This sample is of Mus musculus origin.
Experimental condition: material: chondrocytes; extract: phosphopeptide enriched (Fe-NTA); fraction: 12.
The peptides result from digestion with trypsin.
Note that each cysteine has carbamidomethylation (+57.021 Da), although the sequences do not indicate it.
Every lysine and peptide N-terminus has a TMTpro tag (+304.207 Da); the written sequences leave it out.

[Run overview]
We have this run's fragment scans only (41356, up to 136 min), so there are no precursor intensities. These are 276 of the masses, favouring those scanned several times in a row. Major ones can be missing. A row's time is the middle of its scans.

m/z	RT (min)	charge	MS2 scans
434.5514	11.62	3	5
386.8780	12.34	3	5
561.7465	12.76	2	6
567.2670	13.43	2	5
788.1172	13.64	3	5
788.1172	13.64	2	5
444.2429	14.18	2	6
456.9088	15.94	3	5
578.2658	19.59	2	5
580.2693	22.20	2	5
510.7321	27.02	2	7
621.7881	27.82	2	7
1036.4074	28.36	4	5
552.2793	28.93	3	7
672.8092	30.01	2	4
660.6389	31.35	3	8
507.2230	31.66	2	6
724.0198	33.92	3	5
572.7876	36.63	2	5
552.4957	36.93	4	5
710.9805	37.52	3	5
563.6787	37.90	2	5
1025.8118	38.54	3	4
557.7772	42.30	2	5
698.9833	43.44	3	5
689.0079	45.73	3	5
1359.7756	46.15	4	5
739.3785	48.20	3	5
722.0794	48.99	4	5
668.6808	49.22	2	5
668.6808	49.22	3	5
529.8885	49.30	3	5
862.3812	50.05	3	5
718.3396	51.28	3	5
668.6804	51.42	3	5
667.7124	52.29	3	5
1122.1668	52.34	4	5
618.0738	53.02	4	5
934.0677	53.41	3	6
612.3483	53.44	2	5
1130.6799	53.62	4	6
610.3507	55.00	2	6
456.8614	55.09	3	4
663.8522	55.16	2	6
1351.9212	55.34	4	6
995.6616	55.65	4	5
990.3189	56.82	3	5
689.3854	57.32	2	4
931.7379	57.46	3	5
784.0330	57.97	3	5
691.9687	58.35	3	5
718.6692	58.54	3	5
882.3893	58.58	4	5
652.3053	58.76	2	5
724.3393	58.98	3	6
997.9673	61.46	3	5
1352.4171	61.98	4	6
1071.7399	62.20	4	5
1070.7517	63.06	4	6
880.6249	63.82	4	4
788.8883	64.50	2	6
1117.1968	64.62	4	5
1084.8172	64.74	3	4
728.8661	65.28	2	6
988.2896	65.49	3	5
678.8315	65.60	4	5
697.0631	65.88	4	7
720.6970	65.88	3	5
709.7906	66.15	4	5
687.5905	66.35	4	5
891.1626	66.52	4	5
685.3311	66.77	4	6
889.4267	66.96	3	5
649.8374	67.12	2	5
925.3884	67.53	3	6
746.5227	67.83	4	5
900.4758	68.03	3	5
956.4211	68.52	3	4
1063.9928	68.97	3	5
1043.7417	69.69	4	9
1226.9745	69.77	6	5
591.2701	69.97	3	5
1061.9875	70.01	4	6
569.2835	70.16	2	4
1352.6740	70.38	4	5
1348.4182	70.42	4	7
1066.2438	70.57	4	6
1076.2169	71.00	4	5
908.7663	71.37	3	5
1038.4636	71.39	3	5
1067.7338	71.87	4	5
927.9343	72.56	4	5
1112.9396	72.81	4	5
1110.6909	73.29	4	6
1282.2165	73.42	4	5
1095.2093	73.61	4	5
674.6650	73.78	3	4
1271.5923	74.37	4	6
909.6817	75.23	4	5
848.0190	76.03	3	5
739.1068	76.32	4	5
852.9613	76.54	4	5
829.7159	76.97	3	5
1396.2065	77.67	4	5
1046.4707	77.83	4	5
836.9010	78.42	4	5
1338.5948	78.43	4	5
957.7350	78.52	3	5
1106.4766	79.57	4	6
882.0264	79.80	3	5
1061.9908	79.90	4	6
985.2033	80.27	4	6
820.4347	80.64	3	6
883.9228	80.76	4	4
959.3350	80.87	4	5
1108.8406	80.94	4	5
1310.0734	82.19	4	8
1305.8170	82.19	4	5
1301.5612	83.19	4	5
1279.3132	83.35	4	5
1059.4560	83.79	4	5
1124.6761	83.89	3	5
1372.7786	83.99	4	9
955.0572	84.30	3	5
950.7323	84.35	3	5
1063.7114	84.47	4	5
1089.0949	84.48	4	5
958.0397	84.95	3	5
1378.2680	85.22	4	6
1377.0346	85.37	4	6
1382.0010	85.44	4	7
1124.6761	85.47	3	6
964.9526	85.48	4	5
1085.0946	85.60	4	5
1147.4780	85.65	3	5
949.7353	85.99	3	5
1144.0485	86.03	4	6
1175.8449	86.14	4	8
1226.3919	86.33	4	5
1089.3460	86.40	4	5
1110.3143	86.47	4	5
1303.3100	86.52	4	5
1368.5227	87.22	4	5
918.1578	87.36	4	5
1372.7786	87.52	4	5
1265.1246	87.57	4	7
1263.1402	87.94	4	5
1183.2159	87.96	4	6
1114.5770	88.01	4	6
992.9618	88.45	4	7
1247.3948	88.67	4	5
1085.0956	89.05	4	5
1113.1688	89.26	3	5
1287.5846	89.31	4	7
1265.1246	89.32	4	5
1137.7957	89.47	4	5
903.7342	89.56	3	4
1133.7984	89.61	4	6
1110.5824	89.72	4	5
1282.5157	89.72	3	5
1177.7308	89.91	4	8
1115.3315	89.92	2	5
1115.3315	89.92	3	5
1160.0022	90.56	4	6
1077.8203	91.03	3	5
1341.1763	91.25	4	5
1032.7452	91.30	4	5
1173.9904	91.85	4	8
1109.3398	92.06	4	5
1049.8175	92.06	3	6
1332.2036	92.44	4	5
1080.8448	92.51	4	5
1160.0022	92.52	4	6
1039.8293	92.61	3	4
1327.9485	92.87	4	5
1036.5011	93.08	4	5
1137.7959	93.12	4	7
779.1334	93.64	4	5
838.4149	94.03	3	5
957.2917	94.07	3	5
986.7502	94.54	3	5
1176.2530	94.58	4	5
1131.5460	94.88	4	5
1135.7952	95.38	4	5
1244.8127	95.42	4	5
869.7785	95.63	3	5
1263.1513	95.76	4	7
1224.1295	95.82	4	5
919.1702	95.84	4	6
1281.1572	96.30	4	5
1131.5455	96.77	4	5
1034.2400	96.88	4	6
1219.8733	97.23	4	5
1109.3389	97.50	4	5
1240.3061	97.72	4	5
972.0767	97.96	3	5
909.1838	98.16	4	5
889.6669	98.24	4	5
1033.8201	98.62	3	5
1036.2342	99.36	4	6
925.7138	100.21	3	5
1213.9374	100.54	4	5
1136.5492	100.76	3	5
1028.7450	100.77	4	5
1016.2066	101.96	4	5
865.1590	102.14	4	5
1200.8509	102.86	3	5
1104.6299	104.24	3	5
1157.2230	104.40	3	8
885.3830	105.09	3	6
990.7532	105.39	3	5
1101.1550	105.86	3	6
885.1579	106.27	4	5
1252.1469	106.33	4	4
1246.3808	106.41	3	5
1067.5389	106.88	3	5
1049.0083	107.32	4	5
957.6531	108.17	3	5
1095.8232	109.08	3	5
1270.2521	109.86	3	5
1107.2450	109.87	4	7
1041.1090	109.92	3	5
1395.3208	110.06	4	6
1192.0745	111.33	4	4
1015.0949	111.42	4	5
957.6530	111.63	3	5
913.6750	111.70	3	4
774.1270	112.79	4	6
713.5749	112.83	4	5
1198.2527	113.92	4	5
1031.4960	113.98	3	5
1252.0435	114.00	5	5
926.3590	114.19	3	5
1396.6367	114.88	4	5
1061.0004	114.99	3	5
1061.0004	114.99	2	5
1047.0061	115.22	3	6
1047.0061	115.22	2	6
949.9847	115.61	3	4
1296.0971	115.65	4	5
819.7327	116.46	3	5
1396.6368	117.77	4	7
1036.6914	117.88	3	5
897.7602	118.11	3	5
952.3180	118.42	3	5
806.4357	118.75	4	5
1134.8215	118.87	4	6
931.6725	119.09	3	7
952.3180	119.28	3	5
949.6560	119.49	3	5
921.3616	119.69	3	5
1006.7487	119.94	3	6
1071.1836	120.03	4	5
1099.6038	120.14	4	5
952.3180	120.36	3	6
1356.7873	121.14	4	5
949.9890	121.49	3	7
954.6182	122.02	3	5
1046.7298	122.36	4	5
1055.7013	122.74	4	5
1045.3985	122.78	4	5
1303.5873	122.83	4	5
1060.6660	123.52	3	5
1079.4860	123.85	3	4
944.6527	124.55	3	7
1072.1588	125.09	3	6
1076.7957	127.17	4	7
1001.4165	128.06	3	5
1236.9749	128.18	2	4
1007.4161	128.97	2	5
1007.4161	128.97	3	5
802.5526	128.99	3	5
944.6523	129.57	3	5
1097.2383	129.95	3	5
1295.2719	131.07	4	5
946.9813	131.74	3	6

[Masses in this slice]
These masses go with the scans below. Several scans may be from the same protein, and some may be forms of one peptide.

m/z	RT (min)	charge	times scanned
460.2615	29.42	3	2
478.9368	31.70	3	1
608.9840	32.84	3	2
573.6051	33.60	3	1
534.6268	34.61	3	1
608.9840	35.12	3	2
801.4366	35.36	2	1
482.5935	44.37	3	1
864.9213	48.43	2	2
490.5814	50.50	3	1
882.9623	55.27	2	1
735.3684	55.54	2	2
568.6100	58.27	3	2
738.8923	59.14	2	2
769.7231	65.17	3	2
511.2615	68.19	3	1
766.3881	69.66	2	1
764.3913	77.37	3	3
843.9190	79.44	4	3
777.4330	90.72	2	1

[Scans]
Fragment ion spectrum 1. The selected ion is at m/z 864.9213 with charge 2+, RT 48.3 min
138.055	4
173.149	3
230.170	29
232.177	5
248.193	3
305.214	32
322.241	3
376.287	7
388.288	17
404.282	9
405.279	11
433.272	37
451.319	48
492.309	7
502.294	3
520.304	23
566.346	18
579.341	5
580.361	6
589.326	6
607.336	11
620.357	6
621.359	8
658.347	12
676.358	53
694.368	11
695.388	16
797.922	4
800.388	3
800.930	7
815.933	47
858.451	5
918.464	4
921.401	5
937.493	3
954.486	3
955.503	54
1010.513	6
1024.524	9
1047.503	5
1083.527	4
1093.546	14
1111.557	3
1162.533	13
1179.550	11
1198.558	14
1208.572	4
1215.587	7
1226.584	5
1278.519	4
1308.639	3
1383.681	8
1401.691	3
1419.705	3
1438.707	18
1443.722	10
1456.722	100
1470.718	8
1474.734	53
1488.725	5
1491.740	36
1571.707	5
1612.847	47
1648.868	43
Fragment assignments: 451.319 is y1 +K, 566.346 is y2 +D, 695.388 is y3 +E, 858.451 is y4 +Y, 955.503 is y5 +P, 433.272 is b1 +Q, 520.304 is b2 +S, 607.336 is b3 +S, 1278.519 is b8, 937.493 is y5-H2O, 1024.524 is y6-H3PO4, 1111.557 is y7-H3PO4, 502.294 is b2-H2O, 589.326 is b3-H2O, 676.358 is b4-H3PO4, 405.279 is a1, 492.309 is a2, 579.341 is a3, 815.933 is precursor-H3PO4^2, 305.214 is intact tag
First choice: QSSS[+79.9663]PYEDK
Conf.: high
Not ruled out: none in contention
From: Serine/arginine repetitive matrix protein 2 (Srrm2, Q8BTI8)

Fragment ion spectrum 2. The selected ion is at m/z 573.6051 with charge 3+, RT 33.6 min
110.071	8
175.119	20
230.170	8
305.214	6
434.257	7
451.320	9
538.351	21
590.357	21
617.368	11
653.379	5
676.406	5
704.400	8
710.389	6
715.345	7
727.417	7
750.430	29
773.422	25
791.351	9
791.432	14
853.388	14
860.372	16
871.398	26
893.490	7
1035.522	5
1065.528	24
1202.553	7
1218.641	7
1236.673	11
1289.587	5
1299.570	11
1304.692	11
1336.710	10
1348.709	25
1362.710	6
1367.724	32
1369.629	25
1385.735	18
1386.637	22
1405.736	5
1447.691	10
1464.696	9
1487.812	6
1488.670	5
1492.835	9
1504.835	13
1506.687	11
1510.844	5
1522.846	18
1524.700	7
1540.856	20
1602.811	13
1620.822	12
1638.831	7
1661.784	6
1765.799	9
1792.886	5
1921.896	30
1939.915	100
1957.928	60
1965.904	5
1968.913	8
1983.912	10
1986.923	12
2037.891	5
Fragment assignments: 451.320 is y1 +K, 538.351 is y2 +S, 653.379 is y3 +D, 750.430 is y4 +P, 715.345 is b3 +S[+79.9663]RS, 617.368 is b3-H3PO4, 704.400 is b4-H3PO4, 871.398 is b5-H3PO4, 305.214 is intact tag
First choice: S[+79.9663]RSSS[+79.9663]PDSK
Conf.: low
Not ruled out: SRS[+79.9663]SS[+79.9663]PDSK (very low)
These differ only in where the modification sits.
From: Serine/arginine repetitive matrix protein 2 (Srrm2, Q8BTI8)

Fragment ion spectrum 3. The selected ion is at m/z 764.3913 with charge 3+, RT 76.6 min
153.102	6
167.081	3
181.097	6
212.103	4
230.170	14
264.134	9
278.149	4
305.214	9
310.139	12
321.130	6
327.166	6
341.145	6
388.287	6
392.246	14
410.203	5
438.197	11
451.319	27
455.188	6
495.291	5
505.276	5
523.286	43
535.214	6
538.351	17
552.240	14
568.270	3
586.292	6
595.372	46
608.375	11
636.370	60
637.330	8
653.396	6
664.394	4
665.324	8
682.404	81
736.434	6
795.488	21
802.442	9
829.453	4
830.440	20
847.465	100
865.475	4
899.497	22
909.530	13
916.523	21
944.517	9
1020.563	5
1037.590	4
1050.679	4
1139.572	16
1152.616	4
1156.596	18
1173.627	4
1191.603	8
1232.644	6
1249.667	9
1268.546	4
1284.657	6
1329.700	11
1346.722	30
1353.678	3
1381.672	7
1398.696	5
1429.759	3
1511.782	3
Fragment assignments: 451.319 is y1 +K, 538.351 is y2 +S, 595.372 is y3 +G, 682.404 is y4 +S, 795.488 is y5 +L, 909.530 is y6 +N, 1037.590 is y7 +Q, 1152.616 is y8 +D, 1249.667 is y9 +P, 1346.722 is y10 +P, 392.246 is b1 +S, 523.286 is b2 +M, 636.370 is b3 +L, 664.394 is y4-H2O, 1020.563 is y7-NH3, 1232.644 is y9-NH3, 1329.700 is y10-NH3, 1429.759 is y11-H3PO4, 505.276 is b2-H2O, 847.465 is b5-H3PO4, 944.517 is b6-H3PO4, 1156.596 is b8-H3PO4, 1284.657 is b9-H3PO4, 1398.696 is b10-H3PO4, 1511.782 is b11-H3PO4, 495.291 is a2, 608.375 is a3, 310.139 is int(PPD), 341.145 is int(PDQ), 438.197 is int(PPDQ), 455.188 is int(PDQN), 552.240 is int(PPDQN), 568.270 is int(PDQNL), 665.324 is int(PPDQNL), 305.214 is intact tag
First choice: SMLQT[+79.9663]PPDQNLSGSK
Conf.: high
Not ruled out: none in contention
From: Serine/arginine repetitive matrix protein 2 (Srrm2, Q8BTI8)

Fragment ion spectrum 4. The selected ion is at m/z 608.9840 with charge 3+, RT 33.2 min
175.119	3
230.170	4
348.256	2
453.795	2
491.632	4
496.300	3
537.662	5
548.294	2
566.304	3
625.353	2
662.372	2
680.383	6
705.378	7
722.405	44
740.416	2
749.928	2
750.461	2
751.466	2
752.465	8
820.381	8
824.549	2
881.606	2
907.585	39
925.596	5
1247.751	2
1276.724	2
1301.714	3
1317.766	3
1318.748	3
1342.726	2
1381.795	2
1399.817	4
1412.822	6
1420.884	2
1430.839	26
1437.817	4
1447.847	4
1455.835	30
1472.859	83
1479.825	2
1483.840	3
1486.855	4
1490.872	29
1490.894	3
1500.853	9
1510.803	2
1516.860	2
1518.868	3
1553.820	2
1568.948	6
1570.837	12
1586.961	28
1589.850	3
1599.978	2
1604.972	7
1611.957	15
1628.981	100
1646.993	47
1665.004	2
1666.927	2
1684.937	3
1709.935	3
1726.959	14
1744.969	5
Fragment assignments: 175.119 is y1 +R, 820.381 is y6, 824.549 is b2 +SK, 1483.840 is b7, 625.353 is y5-H3PO4, 722.405 is y6-H3PO4, 907.585 is b3-H3PO4, 1455.835 is a7
First choice: SKT[+79.9663]PPRQS[+79.9663]R
Conf.: high
Not ruled out: none in contention
From: Serine/arginine repetitive matrix protein 2 (Srrm2, Q8BTI8)

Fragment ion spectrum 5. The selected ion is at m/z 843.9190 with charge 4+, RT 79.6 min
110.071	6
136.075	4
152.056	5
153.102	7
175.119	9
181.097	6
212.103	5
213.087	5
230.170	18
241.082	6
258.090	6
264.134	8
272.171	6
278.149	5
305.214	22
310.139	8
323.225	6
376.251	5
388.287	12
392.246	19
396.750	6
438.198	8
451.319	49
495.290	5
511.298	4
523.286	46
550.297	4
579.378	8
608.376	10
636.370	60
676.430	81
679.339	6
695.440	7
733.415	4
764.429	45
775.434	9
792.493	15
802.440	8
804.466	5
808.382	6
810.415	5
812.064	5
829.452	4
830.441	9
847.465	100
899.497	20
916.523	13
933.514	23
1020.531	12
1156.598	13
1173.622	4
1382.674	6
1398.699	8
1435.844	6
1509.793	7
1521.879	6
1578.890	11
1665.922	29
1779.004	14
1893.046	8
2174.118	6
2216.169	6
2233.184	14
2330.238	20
Fragment assignments: 451.319 is y1 +K, 579.378 is y2 +Q, 676.430 is y3 +P, 933.514 is y5 +PC, 392.246 is b1 +S, 523.286 is b2 +M, 636.370 is b3 +L, 764.429 is b4 +Q, 1521.879 is y8-H3PO4, 1578.890 is y9-H3PO4, 1665.922 is y10-H3PO4, 1779.004 is y11-H3PO4, 1893.046 is y12-H3PO4, 2233.184 is y15-H3PO4, 2330.238 is y16-H3PO4, 847.465 is b5-H3PO4, 1156.598 is b8-H3PO4, 1398.699 is b10-H3PO4, 495.290 is a2, 608.376 is a3, 213.087 is int(PD), 258.090 is int(PC), 310.139 is int(PPD), 438.198 is int(PPDQ), 305.214 is intact tag
First choice: SMLQT[+79.9663]PPDQNLSGS[+79.9663]KSPCPQK
Conf.: low
Not ruled out: SMLQT[+79.9663]PPDQNLSGSKS[+79.9663]PCPQK (low); SMLQT[+79.9663]PPDQNLS[+79.9663]GSKSPCPQK (very low)
These differ only in where the modification sits.
From: Serine/arginine repetitive matrix protein 2 (Srrm2, Q8BTI8)

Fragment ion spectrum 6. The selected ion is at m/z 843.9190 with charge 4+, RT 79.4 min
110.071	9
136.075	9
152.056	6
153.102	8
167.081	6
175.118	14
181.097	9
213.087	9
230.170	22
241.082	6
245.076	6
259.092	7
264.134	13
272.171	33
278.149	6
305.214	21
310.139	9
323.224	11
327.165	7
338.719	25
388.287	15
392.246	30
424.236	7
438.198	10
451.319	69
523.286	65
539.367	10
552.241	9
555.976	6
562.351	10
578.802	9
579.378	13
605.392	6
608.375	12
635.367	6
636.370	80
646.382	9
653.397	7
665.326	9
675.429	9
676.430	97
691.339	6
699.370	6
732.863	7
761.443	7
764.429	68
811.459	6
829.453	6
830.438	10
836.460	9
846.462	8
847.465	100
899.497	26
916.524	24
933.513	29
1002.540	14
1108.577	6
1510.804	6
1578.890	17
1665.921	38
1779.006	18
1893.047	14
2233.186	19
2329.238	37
Relative to scan 3, this peptide measures about 1081.49 Da heavier. The peaks in common include scan 3's b1, b2, b3 and y1.
Fragment assignments: 451.319 is y1 +K, 579.378 is y2 +Q, 676.430 is y3 +P, 338.719 is y3^2, 836.460 is y4 +C, 933.513 is y5 +P, 392.246 is b1 +S, 523.286 is b2 +M, 636.370 is b3 +L, 764.429 is b4 +Q, 562.351 is y2-NH3, 1002.540 is y6-H3PO4, 761.443 is y8-H3PO4^2, 1578.890 is y9-H3PO4, 1665.921 is y10-H3PO4, 1779.006 is y11-H3PO4, 1893.047 is y12-H3PO4, 2233.186 is y15-H3PO4, 847.465 is b5-H3PO4, 608.375 is a3, 213.087 is int(PD), 310.139 is int(PPD), 438.198 is int(PPDQ), 552.241 is int(PPDQN), 665.326 is int(PPDQNL), 305.214 is intact tag
First choice: SMLQT[+79.9663]PPDQNLSGSKS[+79.9663]PCPQK
Conf.: fairly high
Not ruled out: none in contention
From: Serine/arginine repetitive matrix protein 2 (Srrm2, Q8BTI8)

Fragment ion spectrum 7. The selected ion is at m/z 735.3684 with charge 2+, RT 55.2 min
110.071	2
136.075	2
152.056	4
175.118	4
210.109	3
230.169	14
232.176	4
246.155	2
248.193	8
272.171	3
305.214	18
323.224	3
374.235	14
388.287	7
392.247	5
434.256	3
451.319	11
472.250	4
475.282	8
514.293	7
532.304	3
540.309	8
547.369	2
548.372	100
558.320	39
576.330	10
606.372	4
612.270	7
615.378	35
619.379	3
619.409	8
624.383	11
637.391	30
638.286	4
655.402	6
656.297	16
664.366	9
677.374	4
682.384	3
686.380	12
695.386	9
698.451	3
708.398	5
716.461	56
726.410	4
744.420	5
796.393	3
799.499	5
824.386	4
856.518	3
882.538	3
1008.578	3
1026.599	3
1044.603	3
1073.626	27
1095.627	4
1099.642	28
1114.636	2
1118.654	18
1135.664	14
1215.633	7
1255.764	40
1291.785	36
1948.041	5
Fragment assignments: 451.319 is y1 +K, 548.372 is y2 +P, 619.409 is y3 +A, 716.461 is y4 +P, 392.247 is b1 +S, 698.451 is y4-H2O, 799.499 is y5-H3PO4, 475.282 is b2-H3PO4, 656.297 is b3-H3PO4, 824.386 is b5-H3PO4, 686.380 is precursor-H3PO4^2, 305.214 is intact tag
First choice: ST[+79.9663]T[+79.9663]PAPK
Conf.: medium
Not ruled out: S[+79.9663]TT[+79.9663]PAPK (very low)
These differ only in where the modification sits.
From: Serine/arginine repetitive matrix protein 2 (Srrm2, Q8BTI8)

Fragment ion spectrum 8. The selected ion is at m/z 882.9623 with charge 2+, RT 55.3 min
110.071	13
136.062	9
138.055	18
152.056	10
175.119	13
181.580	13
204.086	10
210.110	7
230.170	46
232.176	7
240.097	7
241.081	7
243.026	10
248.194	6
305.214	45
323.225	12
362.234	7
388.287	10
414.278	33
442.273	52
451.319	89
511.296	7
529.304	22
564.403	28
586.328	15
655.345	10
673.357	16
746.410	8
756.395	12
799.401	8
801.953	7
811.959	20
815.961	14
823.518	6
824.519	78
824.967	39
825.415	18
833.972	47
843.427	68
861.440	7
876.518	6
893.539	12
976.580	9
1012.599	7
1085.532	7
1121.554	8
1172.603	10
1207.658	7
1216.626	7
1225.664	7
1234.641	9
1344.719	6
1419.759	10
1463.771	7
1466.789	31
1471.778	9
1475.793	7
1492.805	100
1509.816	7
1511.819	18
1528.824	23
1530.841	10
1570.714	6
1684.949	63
Fragment assignments: 451.319 is y1 +K, 564.403 is y2 +L, 824.519 is y4 +PY, 442.273 is b1 +H, 529.304 is b2 +S, 586.328 is b3 +G, 673.357 is b4 +S, 893.539 is y5-H3PO4, 1225.664 is y9-H3PO4, 511.296 is b2-H2O, 655.345 is b4-H2O, 756.395 is b5-H2O, 843.427 is b6-H3PO4, 1216.626 is b9-H3PO4, 414.278 is a1, 833.972 is precursor-H3PO4^2, 110.071 is H immonium, 305.214 is intact tag
First choice: HSGSTS[+79.9663]PYLK
Conf.: fairly high
Not ruled out: none in contention
From: Serine/arginine repetitive matrix protein 2 (Srrm2, Q8BTI8)

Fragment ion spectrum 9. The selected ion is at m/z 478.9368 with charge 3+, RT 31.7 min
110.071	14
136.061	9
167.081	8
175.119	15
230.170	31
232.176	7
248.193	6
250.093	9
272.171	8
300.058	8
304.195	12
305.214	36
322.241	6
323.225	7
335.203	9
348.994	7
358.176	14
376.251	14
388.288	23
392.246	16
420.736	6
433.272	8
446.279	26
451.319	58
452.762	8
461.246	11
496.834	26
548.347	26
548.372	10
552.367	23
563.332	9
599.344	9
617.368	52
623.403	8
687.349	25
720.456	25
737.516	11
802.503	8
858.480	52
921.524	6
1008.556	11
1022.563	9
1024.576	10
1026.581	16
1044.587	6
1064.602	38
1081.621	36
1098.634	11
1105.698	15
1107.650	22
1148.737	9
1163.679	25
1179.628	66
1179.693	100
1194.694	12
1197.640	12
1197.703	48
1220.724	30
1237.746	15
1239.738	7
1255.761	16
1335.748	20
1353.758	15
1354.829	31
Fragment assignments: 451.319 is y1 +K, 552.367 is y2 +T, 623.403 is y3 +A, 720.456 is y4 +P, 392.246 is b1 +S, 548.347 is b2 +R, 358.176 is b3^2 +S[+79.9663], 617.368 is b3-H3PO4, 687.349 is a3, 446.279 is precursor-H3PO4^3, 305.214 is intact tag
First choice: SRS[+79.9663]PATK
Conf.: high
Not ruled out: none in contention
From: Serine/arginine repetitive matrix protein 2 (Srrm2, Q8BTI8)

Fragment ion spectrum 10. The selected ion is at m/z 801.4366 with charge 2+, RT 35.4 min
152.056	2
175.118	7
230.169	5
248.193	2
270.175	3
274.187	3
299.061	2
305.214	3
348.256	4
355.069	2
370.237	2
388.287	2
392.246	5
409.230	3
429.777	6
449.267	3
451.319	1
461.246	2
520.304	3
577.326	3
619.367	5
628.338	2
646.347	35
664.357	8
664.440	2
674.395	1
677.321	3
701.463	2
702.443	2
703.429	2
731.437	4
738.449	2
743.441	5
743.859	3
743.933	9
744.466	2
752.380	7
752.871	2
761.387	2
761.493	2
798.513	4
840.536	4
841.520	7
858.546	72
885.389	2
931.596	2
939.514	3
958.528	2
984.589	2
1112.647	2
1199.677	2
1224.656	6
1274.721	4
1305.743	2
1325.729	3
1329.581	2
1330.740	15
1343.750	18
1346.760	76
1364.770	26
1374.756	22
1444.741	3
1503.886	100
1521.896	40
Fragment assignments: 175.118 is y1 +R, 664.440 is y3 +GK, 761.493 is y4 +P, 858.546 is y5 +P, 429.777 is y5^2, 392.246 is b1 +S, 449.267 is b2 +G, 520.304 is b3 +A, 577.326 is b4 +G, 744.466 is y4-NH3, 841.520 is y5-NH3, 984.589 is y7-H3PO4, 1112.647 is y9-H3PO4, 646.347 is b5-H3PO4, 305.214 is intact tag
First choice: SGAGS[+79.9663]PPGKR
Conf.: high
Not ruled out: none in contention
From: Serine/arginine repetitive matrix protein 2 (Srrm2, Q8BTI8)

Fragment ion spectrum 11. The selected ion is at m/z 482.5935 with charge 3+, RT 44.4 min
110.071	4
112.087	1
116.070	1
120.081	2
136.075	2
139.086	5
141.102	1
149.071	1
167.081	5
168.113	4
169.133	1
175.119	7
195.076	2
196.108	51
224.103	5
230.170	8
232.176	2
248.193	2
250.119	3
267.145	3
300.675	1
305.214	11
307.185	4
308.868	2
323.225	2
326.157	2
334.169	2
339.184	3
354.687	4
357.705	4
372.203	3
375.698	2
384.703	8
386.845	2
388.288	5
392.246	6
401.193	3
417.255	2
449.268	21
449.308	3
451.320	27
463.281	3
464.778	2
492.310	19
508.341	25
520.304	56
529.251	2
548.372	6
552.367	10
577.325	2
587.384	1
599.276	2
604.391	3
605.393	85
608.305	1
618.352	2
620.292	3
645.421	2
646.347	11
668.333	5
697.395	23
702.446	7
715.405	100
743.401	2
Relative to scan 10, this peptide measures about 156.10 Da lighter. The peaks in common include that scan's b1, b2, b3 and b4. Moved by the same mass: scan 10's y3 to 508.341 (y2 here), y4 to 605.393 (y3 here), y5 to 702.446 (y4 here).
Fragment assignments: 451.320 is y1 +K, 508.341 is y2 +G, 605.393 is y3 +P, 702.446 is y4 +P, 392.246 is b1 +S, 449.268 is b2 +G, 520.304 is b3 +A, 577.325 is b4 +G, 587.384 is y3-H2O, 646.347 is b5-H3PO4, 743.401 is b6-H3PO4, 492.310 is a3, 305.214 is intact tag
First choice: SGAGS[+79.9663]PPGK
Conf.: high
Not ruled out: none in contention
From: Serine/arginine repetitive matrix protein 2 (Srrm2, Q8BTI8)

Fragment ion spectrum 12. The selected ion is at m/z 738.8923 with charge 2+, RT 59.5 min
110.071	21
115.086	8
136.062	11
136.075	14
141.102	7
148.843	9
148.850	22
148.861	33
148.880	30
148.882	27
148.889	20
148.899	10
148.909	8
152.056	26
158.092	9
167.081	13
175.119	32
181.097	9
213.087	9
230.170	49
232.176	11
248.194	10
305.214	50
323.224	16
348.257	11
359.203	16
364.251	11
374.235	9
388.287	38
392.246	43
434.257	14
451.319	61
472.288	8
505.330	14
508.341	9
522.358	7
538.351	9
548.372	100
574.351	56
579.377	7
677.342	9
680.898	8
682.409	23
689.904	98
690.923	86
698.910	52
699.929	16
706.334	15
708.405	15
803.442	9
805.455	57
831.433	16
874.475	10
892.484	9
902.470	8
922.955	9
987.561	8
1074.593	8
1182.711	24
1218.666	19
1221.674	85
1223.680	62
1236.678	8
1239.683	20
Fragment assignments: 451.319 is y1 +K, 548.372 is y2 +P, 708.405 is y3 +C, 805.455 is y4 +P, 392.246 is b1 +S, 505.330 is b2 +I, 874.475 is y5-H3PO4, 987.561 is y6-H3PO4, 574.351 is b3-H3PO4, 831.433 is b5-H3PO4, 364.251 is a1, 689.904 is precursor-H3PO4^2, 305.214 is intact tag
First choice: SIS[+79.9663]PCPK
Conf.: high
Not ruled out: none in contention
From: Serine/arginine repetitive matrix protein 2 (Srrm2, Q8BTI8)

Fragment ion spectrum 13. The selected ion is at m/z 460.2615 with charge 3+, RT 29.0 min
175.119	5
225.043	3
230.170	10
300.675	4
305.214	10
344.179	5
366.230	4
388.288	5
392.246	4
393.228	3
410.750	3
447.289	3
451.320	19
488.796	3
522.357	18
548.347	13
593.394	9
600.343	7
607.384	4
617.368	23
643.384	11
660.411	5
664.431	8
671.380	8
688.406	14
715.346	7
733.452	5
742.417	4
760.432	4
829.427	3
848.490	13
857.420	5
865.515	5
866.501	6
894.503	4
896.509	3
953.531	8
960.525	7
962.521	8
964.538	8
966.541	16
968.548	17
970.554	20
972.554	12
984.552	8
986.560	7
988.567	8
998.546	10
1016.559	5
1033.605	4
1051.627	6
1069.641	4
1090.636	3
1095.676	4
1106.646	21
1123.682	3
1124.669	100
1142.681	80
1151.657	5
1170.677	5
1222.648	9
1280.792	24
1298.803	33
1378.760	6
Fragment assignments: 451.320 is y1 +K, 522.357 is y2 +A, 593.394 is y3 +A, 664.431 is y4 +A, 392.246 is b1 +S, 548.347 is b2 +R, 715.346 is b3 +S[+79.9663], 857.420 is b5 +AA, 733.452 is y5-H3PO4, 617.368 is b3-H3PO4, 688.406 is b4-H3PO4, 829.427 is a5, 1378.760 is precursor, 305.214 is intact tag
First choice: SRS[+79.9663]AAAK
Conf.: high
Not ruled out: none in contention
From: Serine/arginine repetitive matrix protein 2 (Srrm2, Q8BTI8)

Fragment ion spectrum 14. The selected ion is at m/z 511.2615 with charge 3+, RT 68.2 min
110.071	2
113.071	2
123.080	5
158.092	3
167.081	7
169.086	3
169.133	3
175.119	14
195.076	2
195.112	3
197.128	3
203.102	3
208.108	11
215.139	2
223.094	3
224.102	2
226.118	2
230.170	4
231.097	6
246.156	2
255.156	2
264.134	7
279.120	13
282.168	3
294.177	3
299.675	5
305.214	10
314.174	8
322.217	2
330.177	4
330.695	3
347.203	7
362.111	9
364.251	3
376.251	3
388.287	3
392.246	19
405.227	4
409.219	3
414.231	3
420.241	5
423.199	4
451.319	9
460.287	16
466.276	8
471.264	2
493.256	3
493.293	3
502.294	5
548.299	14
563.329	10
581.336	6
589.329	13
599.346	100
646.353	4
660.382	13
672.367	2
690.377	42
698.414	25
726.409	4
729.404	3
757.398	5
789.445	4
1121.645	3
Fragment assignments: 175.119 is y1 +R, 246.156 is y2 +A, 347.203 is y3 +T, 460.287 is y4 +L, 589.329 is y5 +E, 690.377 is y6 +T, 789.445 is y7 +V, 392.246 is b1 +S, 158.092 is y1-NH3, 330.177 is y3-NH3, 672.367 is y6-H2O, 548.299 is b3-H3PO4, 364.251 is a1, 305.214 is intact tag
First choice: SSS[+79.9663]PVTELTAR
Conf.: medium
Not ruled out: SS[+79.9663]SPVTELTAR (very low)
These differ only in where the modification sits.
From: Serine/arginine repetitive matrix protein 2 (Srrm2, Q8BTI8)

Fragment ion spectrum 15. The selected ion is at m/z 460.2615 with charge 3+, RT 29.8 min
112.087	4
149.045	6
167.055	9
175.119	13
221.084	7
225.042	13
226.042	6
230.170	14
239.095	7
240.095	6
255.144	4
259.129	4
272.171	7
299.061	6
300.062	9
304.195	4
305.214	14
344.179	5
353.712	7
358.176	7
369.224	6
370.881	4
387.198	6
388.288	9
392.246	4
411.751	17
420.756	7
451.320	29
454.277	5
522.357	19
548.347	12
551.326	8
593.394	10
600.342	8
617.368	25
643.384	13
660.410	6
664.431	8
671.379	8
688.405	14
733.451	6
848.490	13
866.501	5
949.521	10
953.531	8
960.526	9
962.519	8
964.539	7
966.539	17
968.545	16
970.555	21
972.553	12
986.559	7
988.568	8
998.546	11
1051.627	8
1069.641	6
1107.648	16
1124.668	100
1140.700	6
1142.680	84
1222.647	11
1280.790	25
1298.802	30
Same precursor as scan 13. Shared peaks include scan 13's b1, b2, y1, y2, y3 and y4.
Fragment assignments: 451.320 is y1 +K, 522.357 is y2 +A, 593.394 is y3 +A, 664.431 is y4 +A, 392.246 is b1 +S, 548.347 is b2 +R, 358.176 is b3^2 +S[+79.9663], 733.451 is y5-H3PO4, 617.368 is b3-H3PO4, 688.405 is b4-H3PO4, 112.087 is R-NH3 immonium, 305.214 is intact tag
First choice: SRS[+79.9663]AAAK
Conf.: high
Not ruled out: none in contention
From: Serine/arginine repetitive matrix protein 2 (Srrm2, Q8BTI8)

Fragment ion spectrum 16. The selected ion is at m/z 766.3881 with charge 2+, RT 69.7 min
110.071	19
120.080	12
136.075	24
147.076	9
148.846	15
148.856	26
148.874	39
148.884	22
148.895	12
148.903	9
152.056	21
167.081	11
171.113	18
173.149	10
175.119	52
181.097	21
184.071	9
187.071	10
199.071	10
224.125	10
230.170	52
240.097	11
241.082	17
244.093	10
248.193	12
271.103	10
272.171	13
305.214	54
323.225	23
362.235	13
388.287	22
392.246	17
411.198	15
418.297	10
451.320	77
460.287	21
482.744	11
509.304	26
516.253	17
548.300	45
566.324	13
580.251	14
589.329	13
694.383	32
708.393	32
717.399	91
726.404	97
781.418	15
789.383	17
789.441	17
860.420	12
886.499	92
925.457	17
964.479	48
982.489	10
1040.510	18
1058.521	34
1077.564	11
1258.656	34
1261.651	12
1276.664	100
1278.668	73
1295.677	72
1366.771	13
Fragment assignments: 175.119 is y1 +R, 460.287 is y4 +LTA, 589.329 is y5 +E, 789.441 is y7 +VT, 886.499 is y8 +P, 392.246 is b1 +S, 548.300 is b3-H3PO4, 717.399 is precursor-H3PO4^2, 305.214 is intact tag
First choice: SSS[+79.9663]PVTELTAR
Conf.: fairly high
Not ruled out: SS[+79.9663]SPVTELTAR (very low)
These differ only in where the modification sits.
From: Serine/arginine repetitive matrix protein 2 (Srrm2, Q8BTI8)

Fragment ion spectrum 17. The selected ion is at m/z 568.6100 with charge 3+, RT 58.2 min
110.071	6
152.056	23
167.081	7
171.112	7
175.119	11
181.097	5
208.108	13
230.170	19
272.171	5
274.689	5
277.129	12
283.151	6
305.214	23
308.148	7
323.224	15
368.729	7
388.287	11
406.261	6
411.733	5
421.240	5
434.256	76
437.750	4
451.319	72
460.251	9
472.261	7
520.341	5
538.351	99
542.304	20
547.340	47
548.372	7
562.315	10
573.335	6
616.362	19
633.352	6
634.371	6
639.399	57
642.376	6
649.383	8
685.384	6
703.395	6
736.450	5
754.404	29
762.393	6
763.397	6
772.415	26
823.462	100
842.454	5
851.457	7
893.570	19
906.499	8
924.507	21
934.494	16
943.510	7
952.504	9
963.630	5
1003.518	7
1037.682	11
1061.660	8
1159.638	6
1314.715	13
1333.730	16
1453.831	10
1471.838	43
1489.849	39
Fragment assignments: 451.319 is y1 +K, 538.351 is y2 +S, 639.399 is y3 +T, 736.450 is y4 +P, 368.729 is y4^2, 434.256 is b1 +E, 547.340 is b2 +I, 634.371 is b3 +S, 520.341 is y2-H2O, 616.362 is b3-H2O, 703.395 is b4-H3PO4, 406.261 is a1, 305.214 is intact tag
First choice: EISS[+79.9663]S[+79.9663]PTSK
Conf.: fairly high
Not ruled out: EIS[+79.9663]SS[+79.9663]PTSK (very low)
These differ only in where the modification sits.
From: Serine/arginine repetitive matrix protein 2 (Srrm2, Q8BTI8)

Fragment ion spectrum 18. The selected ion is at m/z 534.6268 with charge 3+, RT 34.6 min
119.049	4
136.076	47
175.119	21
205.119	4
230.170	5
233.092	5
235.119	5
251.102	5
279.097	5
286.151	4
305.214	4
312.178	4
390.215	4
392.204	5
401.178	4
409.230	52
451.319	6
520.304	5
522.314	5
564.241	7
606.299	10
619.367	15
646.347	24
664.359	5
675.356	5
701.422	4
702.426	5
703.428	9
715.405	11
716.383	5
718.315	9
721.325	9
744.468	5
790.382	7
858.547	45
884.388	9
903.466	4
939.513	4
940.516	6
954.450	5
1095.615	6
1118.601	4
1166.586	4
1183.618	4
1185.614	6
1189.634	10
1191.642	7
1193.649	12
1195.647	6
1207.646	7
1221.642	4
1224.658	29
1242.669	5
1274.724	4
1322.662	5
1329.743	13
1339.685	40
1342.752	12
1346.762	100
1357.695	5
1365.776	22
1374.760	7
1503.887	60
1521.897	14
The same neutral mass as scan 10, in a different charge state. Shared peaks include scan 10's b3, y1 and y5.
Fragment assignments: 175.119 is y1 +R, 858.547 is y5, 520.304 is b3 +SGA, 744.468 is y4-NH3, 646.347 is b5-H3PO4, 305.214 is intact tag
First choice: SGAGS[+79.9663]PPGKR
Conf.: fairly high
Not ruled out: none in contention
From: Serine/arginine repetitive matrix protein 2 (Srrm2, Q8BTI8)

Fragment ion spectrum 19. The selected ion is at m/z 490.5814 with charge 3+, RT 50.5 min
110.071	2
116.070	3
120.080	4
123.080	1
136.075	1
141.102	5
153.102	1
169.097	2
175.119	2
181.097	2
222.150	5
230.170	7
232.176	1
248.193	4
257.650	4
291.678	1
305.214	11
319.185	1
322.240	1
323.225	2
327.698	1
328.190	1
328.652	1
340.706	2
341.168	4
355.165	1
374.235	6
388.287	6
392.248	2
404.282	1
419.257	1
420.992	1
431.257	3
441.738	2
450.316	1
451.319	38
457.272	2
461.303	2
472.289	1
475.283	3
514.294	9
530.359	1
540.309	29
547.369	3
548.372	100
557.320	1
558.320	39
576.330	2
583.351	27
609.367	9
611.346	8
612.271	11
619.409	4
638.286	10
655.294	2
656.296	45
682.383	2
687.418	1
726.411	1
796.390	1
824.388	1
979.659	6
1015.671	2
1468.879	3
Fragment assignments: 451.319 is y1 +K, 548.372 is y2 +P, 619.409 is y3 +A, 392.248 is b1 +S, 530.359 is y2-H2O, 475.283 is b2-H3PO4, 656.296 is b3-H3PO4, 824.388 is b5-H3PO4, 141.102 is int(PA-CO), 169.097 is int(PA), 305.214 is intact tag
First choice: ST[+79.9663]T[+79.9663]PAPK
Conf.: fairly high
Not ruled out: S[+79.9663]TT[+79.9663]PAPK (very low)
These differ only in where the modification sits.
From: Serine/arginine repetitive matrix protein 2 (Srrm2, Q8BTI8)

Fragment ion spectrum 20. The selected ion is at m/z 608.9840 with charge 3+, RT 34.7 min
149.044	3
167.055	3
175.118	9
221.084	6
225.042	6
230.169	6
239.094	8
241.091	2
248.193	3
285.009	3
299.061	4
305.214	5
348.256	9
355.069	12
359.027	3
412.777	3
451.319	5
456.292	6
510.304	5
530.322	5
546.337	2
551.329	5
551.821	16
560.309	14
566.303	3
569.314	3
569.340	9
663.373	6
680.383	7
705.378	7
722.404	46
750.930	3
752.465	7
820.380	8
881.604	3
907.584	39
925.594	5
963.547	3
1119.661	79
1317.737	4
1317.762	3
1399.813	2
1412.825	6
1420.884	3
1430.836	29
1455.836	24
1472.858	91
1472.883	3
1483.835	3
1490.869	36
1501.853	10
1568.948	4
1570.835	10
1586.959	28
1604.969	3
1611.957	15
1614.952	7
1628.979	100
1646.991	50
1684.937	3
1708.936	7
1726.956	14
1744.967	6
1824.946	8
Same precursor as scan 4, but 2 min later. Recurring here: that scan's b7, y1 and y6.
Fragment assignments: 175.118 is y1 +R, 820.380 is y6, 412.777 is b2^2 +SK, 1483.835 is b7, 722.404 is y6-H3PO4, 907.584 is b3-H3PO4, 1455.836 is a7, 1824.946 is precursor, 305.214 is intact tag
First choice: SKT[+79.9663]PPRQS[+79.9663]R
Conf.: fairly high
Not ruled out: none in contention
From: Serine/arginine repetitive matrix protein 2 (Srrm2, Q8BTI8)

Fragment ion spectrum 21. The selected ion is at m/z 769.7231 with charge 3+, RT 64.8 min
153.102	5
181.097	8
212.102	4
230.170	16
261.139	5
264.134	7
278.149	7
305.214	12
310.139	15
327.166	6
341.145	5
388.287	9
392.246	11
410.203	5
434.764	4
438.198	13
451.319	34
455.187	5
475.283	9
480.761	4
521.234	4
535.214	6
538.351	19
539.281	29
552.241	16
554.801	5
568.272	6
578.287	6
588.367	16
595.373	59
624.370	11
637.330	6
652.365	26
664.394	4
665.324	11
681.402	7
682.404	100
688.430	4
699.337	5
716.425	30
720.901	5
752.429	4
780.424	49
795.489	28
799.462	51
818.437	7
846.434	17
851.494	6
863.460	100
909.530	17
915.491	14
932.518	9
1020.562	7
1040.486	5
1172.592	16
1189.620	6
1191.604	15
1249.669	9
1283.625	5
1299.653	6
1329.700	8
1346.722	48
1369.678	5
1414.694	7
Compared with scan 3, this peptide measures about 16.00 Da heavier. Recurring here: scan 3's y1, y2, y3, y4, y5, y6, y9 and y10. Moved by the same mass: scan 3's b2 to 539.281, b3 to 652.365.
Fragment assignments: 451.319 is y1 +K, 538.351 is y2 +S, 595.373 is y3 +G, 682.404 is y4 +S, 795.489 is y5 +L, 909.530 is y6 +N, 1249.669 is y9 +PDQ, 1346.722 is y10 +P, 392.246 is b1 +S, 539.281 is b2 +M[+15.9949], 652.365 is b3 +L, 780.424 is b4 +Q, 664.394 is y4-H2O, 1020.562 is y7-NH3, 1329.700 is y10-NH3, 475.283 is b2-CH4SO, 588.367 is b3-CH4SO, 716.425 is b4-CH4SO, 863.460 is b5-H3PO4, 1040.486 is b6-H2O, 1172.592 is b8-H3PO4, 1414.694 is b10-H3PO4, 624.370 is a3, 752.429 is a4, 310.139 is int(PPD), 341.145 is int(PDQ), 438.198 is int(PPDQ), 455.187 is int(PDQN), 552.241 is int(PPDQN), 568.272 is int(PDQNL), 665.324 is int(PPDQNL), 305.214 is intact tag
First choice: SM[+15.9949]LQT[+79.9663]PPDQNLSGSK
Conf.: high
Not ruled out: none in contention
From: Serine/arginine repetitive matrix protein 2 (Srrm2, Q8BTI8)

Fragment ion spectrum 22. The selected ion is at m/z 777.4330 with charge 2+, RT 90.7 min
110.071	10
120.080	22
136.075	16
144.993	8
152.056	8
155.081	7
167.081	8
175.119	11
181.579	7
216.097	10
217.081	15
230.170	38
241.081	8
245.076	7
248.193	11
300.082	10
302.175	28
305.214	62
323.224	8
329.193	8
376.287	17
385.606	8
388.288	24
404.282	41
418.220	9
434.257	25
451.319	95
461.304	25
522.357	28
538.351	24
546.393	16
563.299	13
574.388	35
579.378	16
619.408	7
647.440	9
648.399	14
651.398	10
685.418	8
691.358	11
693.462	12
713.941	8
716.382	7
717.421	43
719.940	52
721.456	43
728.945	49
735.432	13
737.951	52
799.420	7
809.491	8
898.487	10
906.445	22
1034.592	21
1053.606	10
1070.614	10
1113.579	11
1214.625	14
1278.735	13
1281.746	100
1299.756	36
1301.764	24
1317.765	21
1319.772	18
Fragment assignments: 451.319 is y1 +K, 579.378 is y2 +Q, 404.282 is b1 +V, 461.304 is b2 +G, 574.388 is b3 +L, 721.456 is b4 +F, 648.399 is y3-H3PO4, 735.432 is y4-H3PO4, 376.287 is a1, 546.393 is a3, 693.462 is a4, 120.080 is F immonium, 305.214 is intact tag
First choice: VGLFSS[+79.9663]QK
Conf.: fairly high
Not ruled out: VGLFS[+79.9663]SQK (very low)
These differ only in where the modification sits.
From: Serine/arginine repetitive matrix protein 2 (Srrm2, Q8BTI8)

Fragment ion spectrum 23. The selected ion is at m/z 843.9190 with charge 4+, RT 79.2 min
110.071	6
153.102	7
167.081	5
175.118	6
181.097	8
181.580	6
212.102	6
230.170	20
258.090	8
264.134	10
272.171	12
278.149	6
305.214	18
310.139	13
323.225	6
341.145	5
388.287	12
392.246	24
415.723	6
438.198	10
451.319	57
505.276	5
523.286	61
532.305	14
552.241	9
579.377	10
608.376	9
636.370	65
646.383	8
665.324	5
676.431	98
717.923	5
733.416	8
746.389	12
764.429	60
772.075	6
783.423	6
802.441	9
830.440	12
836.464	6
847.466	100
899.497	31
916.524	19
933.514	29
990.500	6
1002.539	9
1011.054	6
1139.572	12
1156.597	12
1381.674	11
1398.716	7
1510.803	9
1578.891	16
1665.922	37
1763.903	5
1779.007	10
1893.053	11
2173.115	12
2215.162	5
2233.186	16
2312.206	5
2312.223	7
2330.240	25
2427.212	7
Same precursor as scan 6 and at about the same time. Recurring here: that scan's b2, b3, b4, y1, y2, y3, y4 and y5.
Fragment assignments: 451.319 is y1 +K, 579.377 is y2 +Q, 676.431 is y3 +P, 836.464 is y4 +C, 933.514 is y5 +P, 1763.903 is y10, 392.246 is b1 +S, 523.286 is b2 +M, 636.370 is b3 +L, 764.429 is b4 +Q, 1002.539 is y6-H3PO4, 717.923 is y7-H3PO4^2, 1578.891 is y9-H3PO4, 1665.922 is y10-H3PO4, 1779.007 is y11-H3PO4, 1893.053 is y12-H3PO4, 1011.054 is y13-H3PO4^2, 2233.186 is y15-H3PO4, 2330.240 is y16-H3PO4, 505.276 is b2-H2O, 847.466 is b5-H3PO4, 1156.597 is b8-H3PO4, 608.376 is a3, 258.090 is int(PC), 310.139 is int(PPD), 341.145 is int(PDQ), 438.198 is int(PPDQ), 552.241 is int(PPDQN), 665.324 is int(PPDQNL), 305.214 is intact tag
First choice: SMLQT[+79.9663]PPDQNLSGSKS[+79.9663]PCPQK
Conf.: high
Not ruled out: none in contention
From: Serine/arginine repetitive matrix protein 2 (Srrm2, Q8BTI8)

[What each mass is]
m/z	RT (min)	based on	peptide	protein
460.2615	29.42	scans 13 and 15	SRS[+79.9663]AAAK	Srrm2
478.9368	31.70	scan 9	SRS[+79.9663]PATK	Srrm2
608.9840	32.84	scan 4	SKT[+79.9663]PPRQS[+79.9663]R	Srrm2
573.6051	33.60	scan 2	S[+79.9663]RSSS[+79.9663]PDSK (site uncertain)	Srrm2
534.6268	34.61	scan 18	SGAGS[+79.9663]PPGKR	Srrm2
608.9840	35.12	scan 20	SKT[+79.9663]PPRQS[+79.9663]R	Srrm2
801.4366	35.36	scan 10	SGAGS[+79.9663]PPGKR	Srrm2
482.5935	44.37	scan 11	SGAGS[+79.9663]PPGK	Srrm2
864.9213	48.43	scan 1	QSSS[+79.9663]PYEDK	Srrm2
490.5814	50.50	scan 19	ST[+79.9663]T[+79.9663]PAPK (site uncertain)	Srrm2
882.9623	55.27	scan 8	HSGSTS[+79.9663]PYLK	Srrm2
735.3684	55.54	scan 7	ST[+79.9663]T[+79.9663]PAPK (site uncertain)	Srrm2
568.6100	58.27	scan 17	EISS[+79.9663]S[+79.9663]PTSK (site uncertain)	Srrm2
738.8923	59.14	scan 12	SIS[+79.9663]PCPK	Srrm2
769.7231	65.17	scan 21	SM[+15.9949]LQT[+79.9663]PPDQNLSGSK	Srrm2
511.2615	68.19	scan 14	SSS[+79.9663]PVTELTAR (site uncertain)	Srrm2
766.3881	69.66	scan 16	SSS[+79.9663]PVTELTAR (site uncertain)	Srrm2
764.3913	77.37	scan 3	SMLQT[+79.9663]PPDQNLSGSK	Srrm2
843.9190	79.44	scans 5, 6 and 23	SMLQT[+79.9663]PPDQNLSGSKS[+79.9663]PCPQK	Srrm2
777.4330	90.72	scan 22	VGLFSS[+79.9663]QK (site uncertain)	Srrm2

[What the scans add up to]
- Scans 1, 2, 3, 4, 5, 6, 7, 8, 9, 10, 11, 12, 13, 14, 15, 16, 17, 18, 19, 20, 21, 22 and 23: 15 peptides of Serine/arginine repetitive matrix protein 2 (Srrm2, Q8BTI8). These scans cover residues 250-256, 279-285, 330-338, 450-458, 482-488, 803-811, 926-932, 942-950, 959-989, 1066-1076, 1175-1184 and 1350-1357 of its 2703 residues.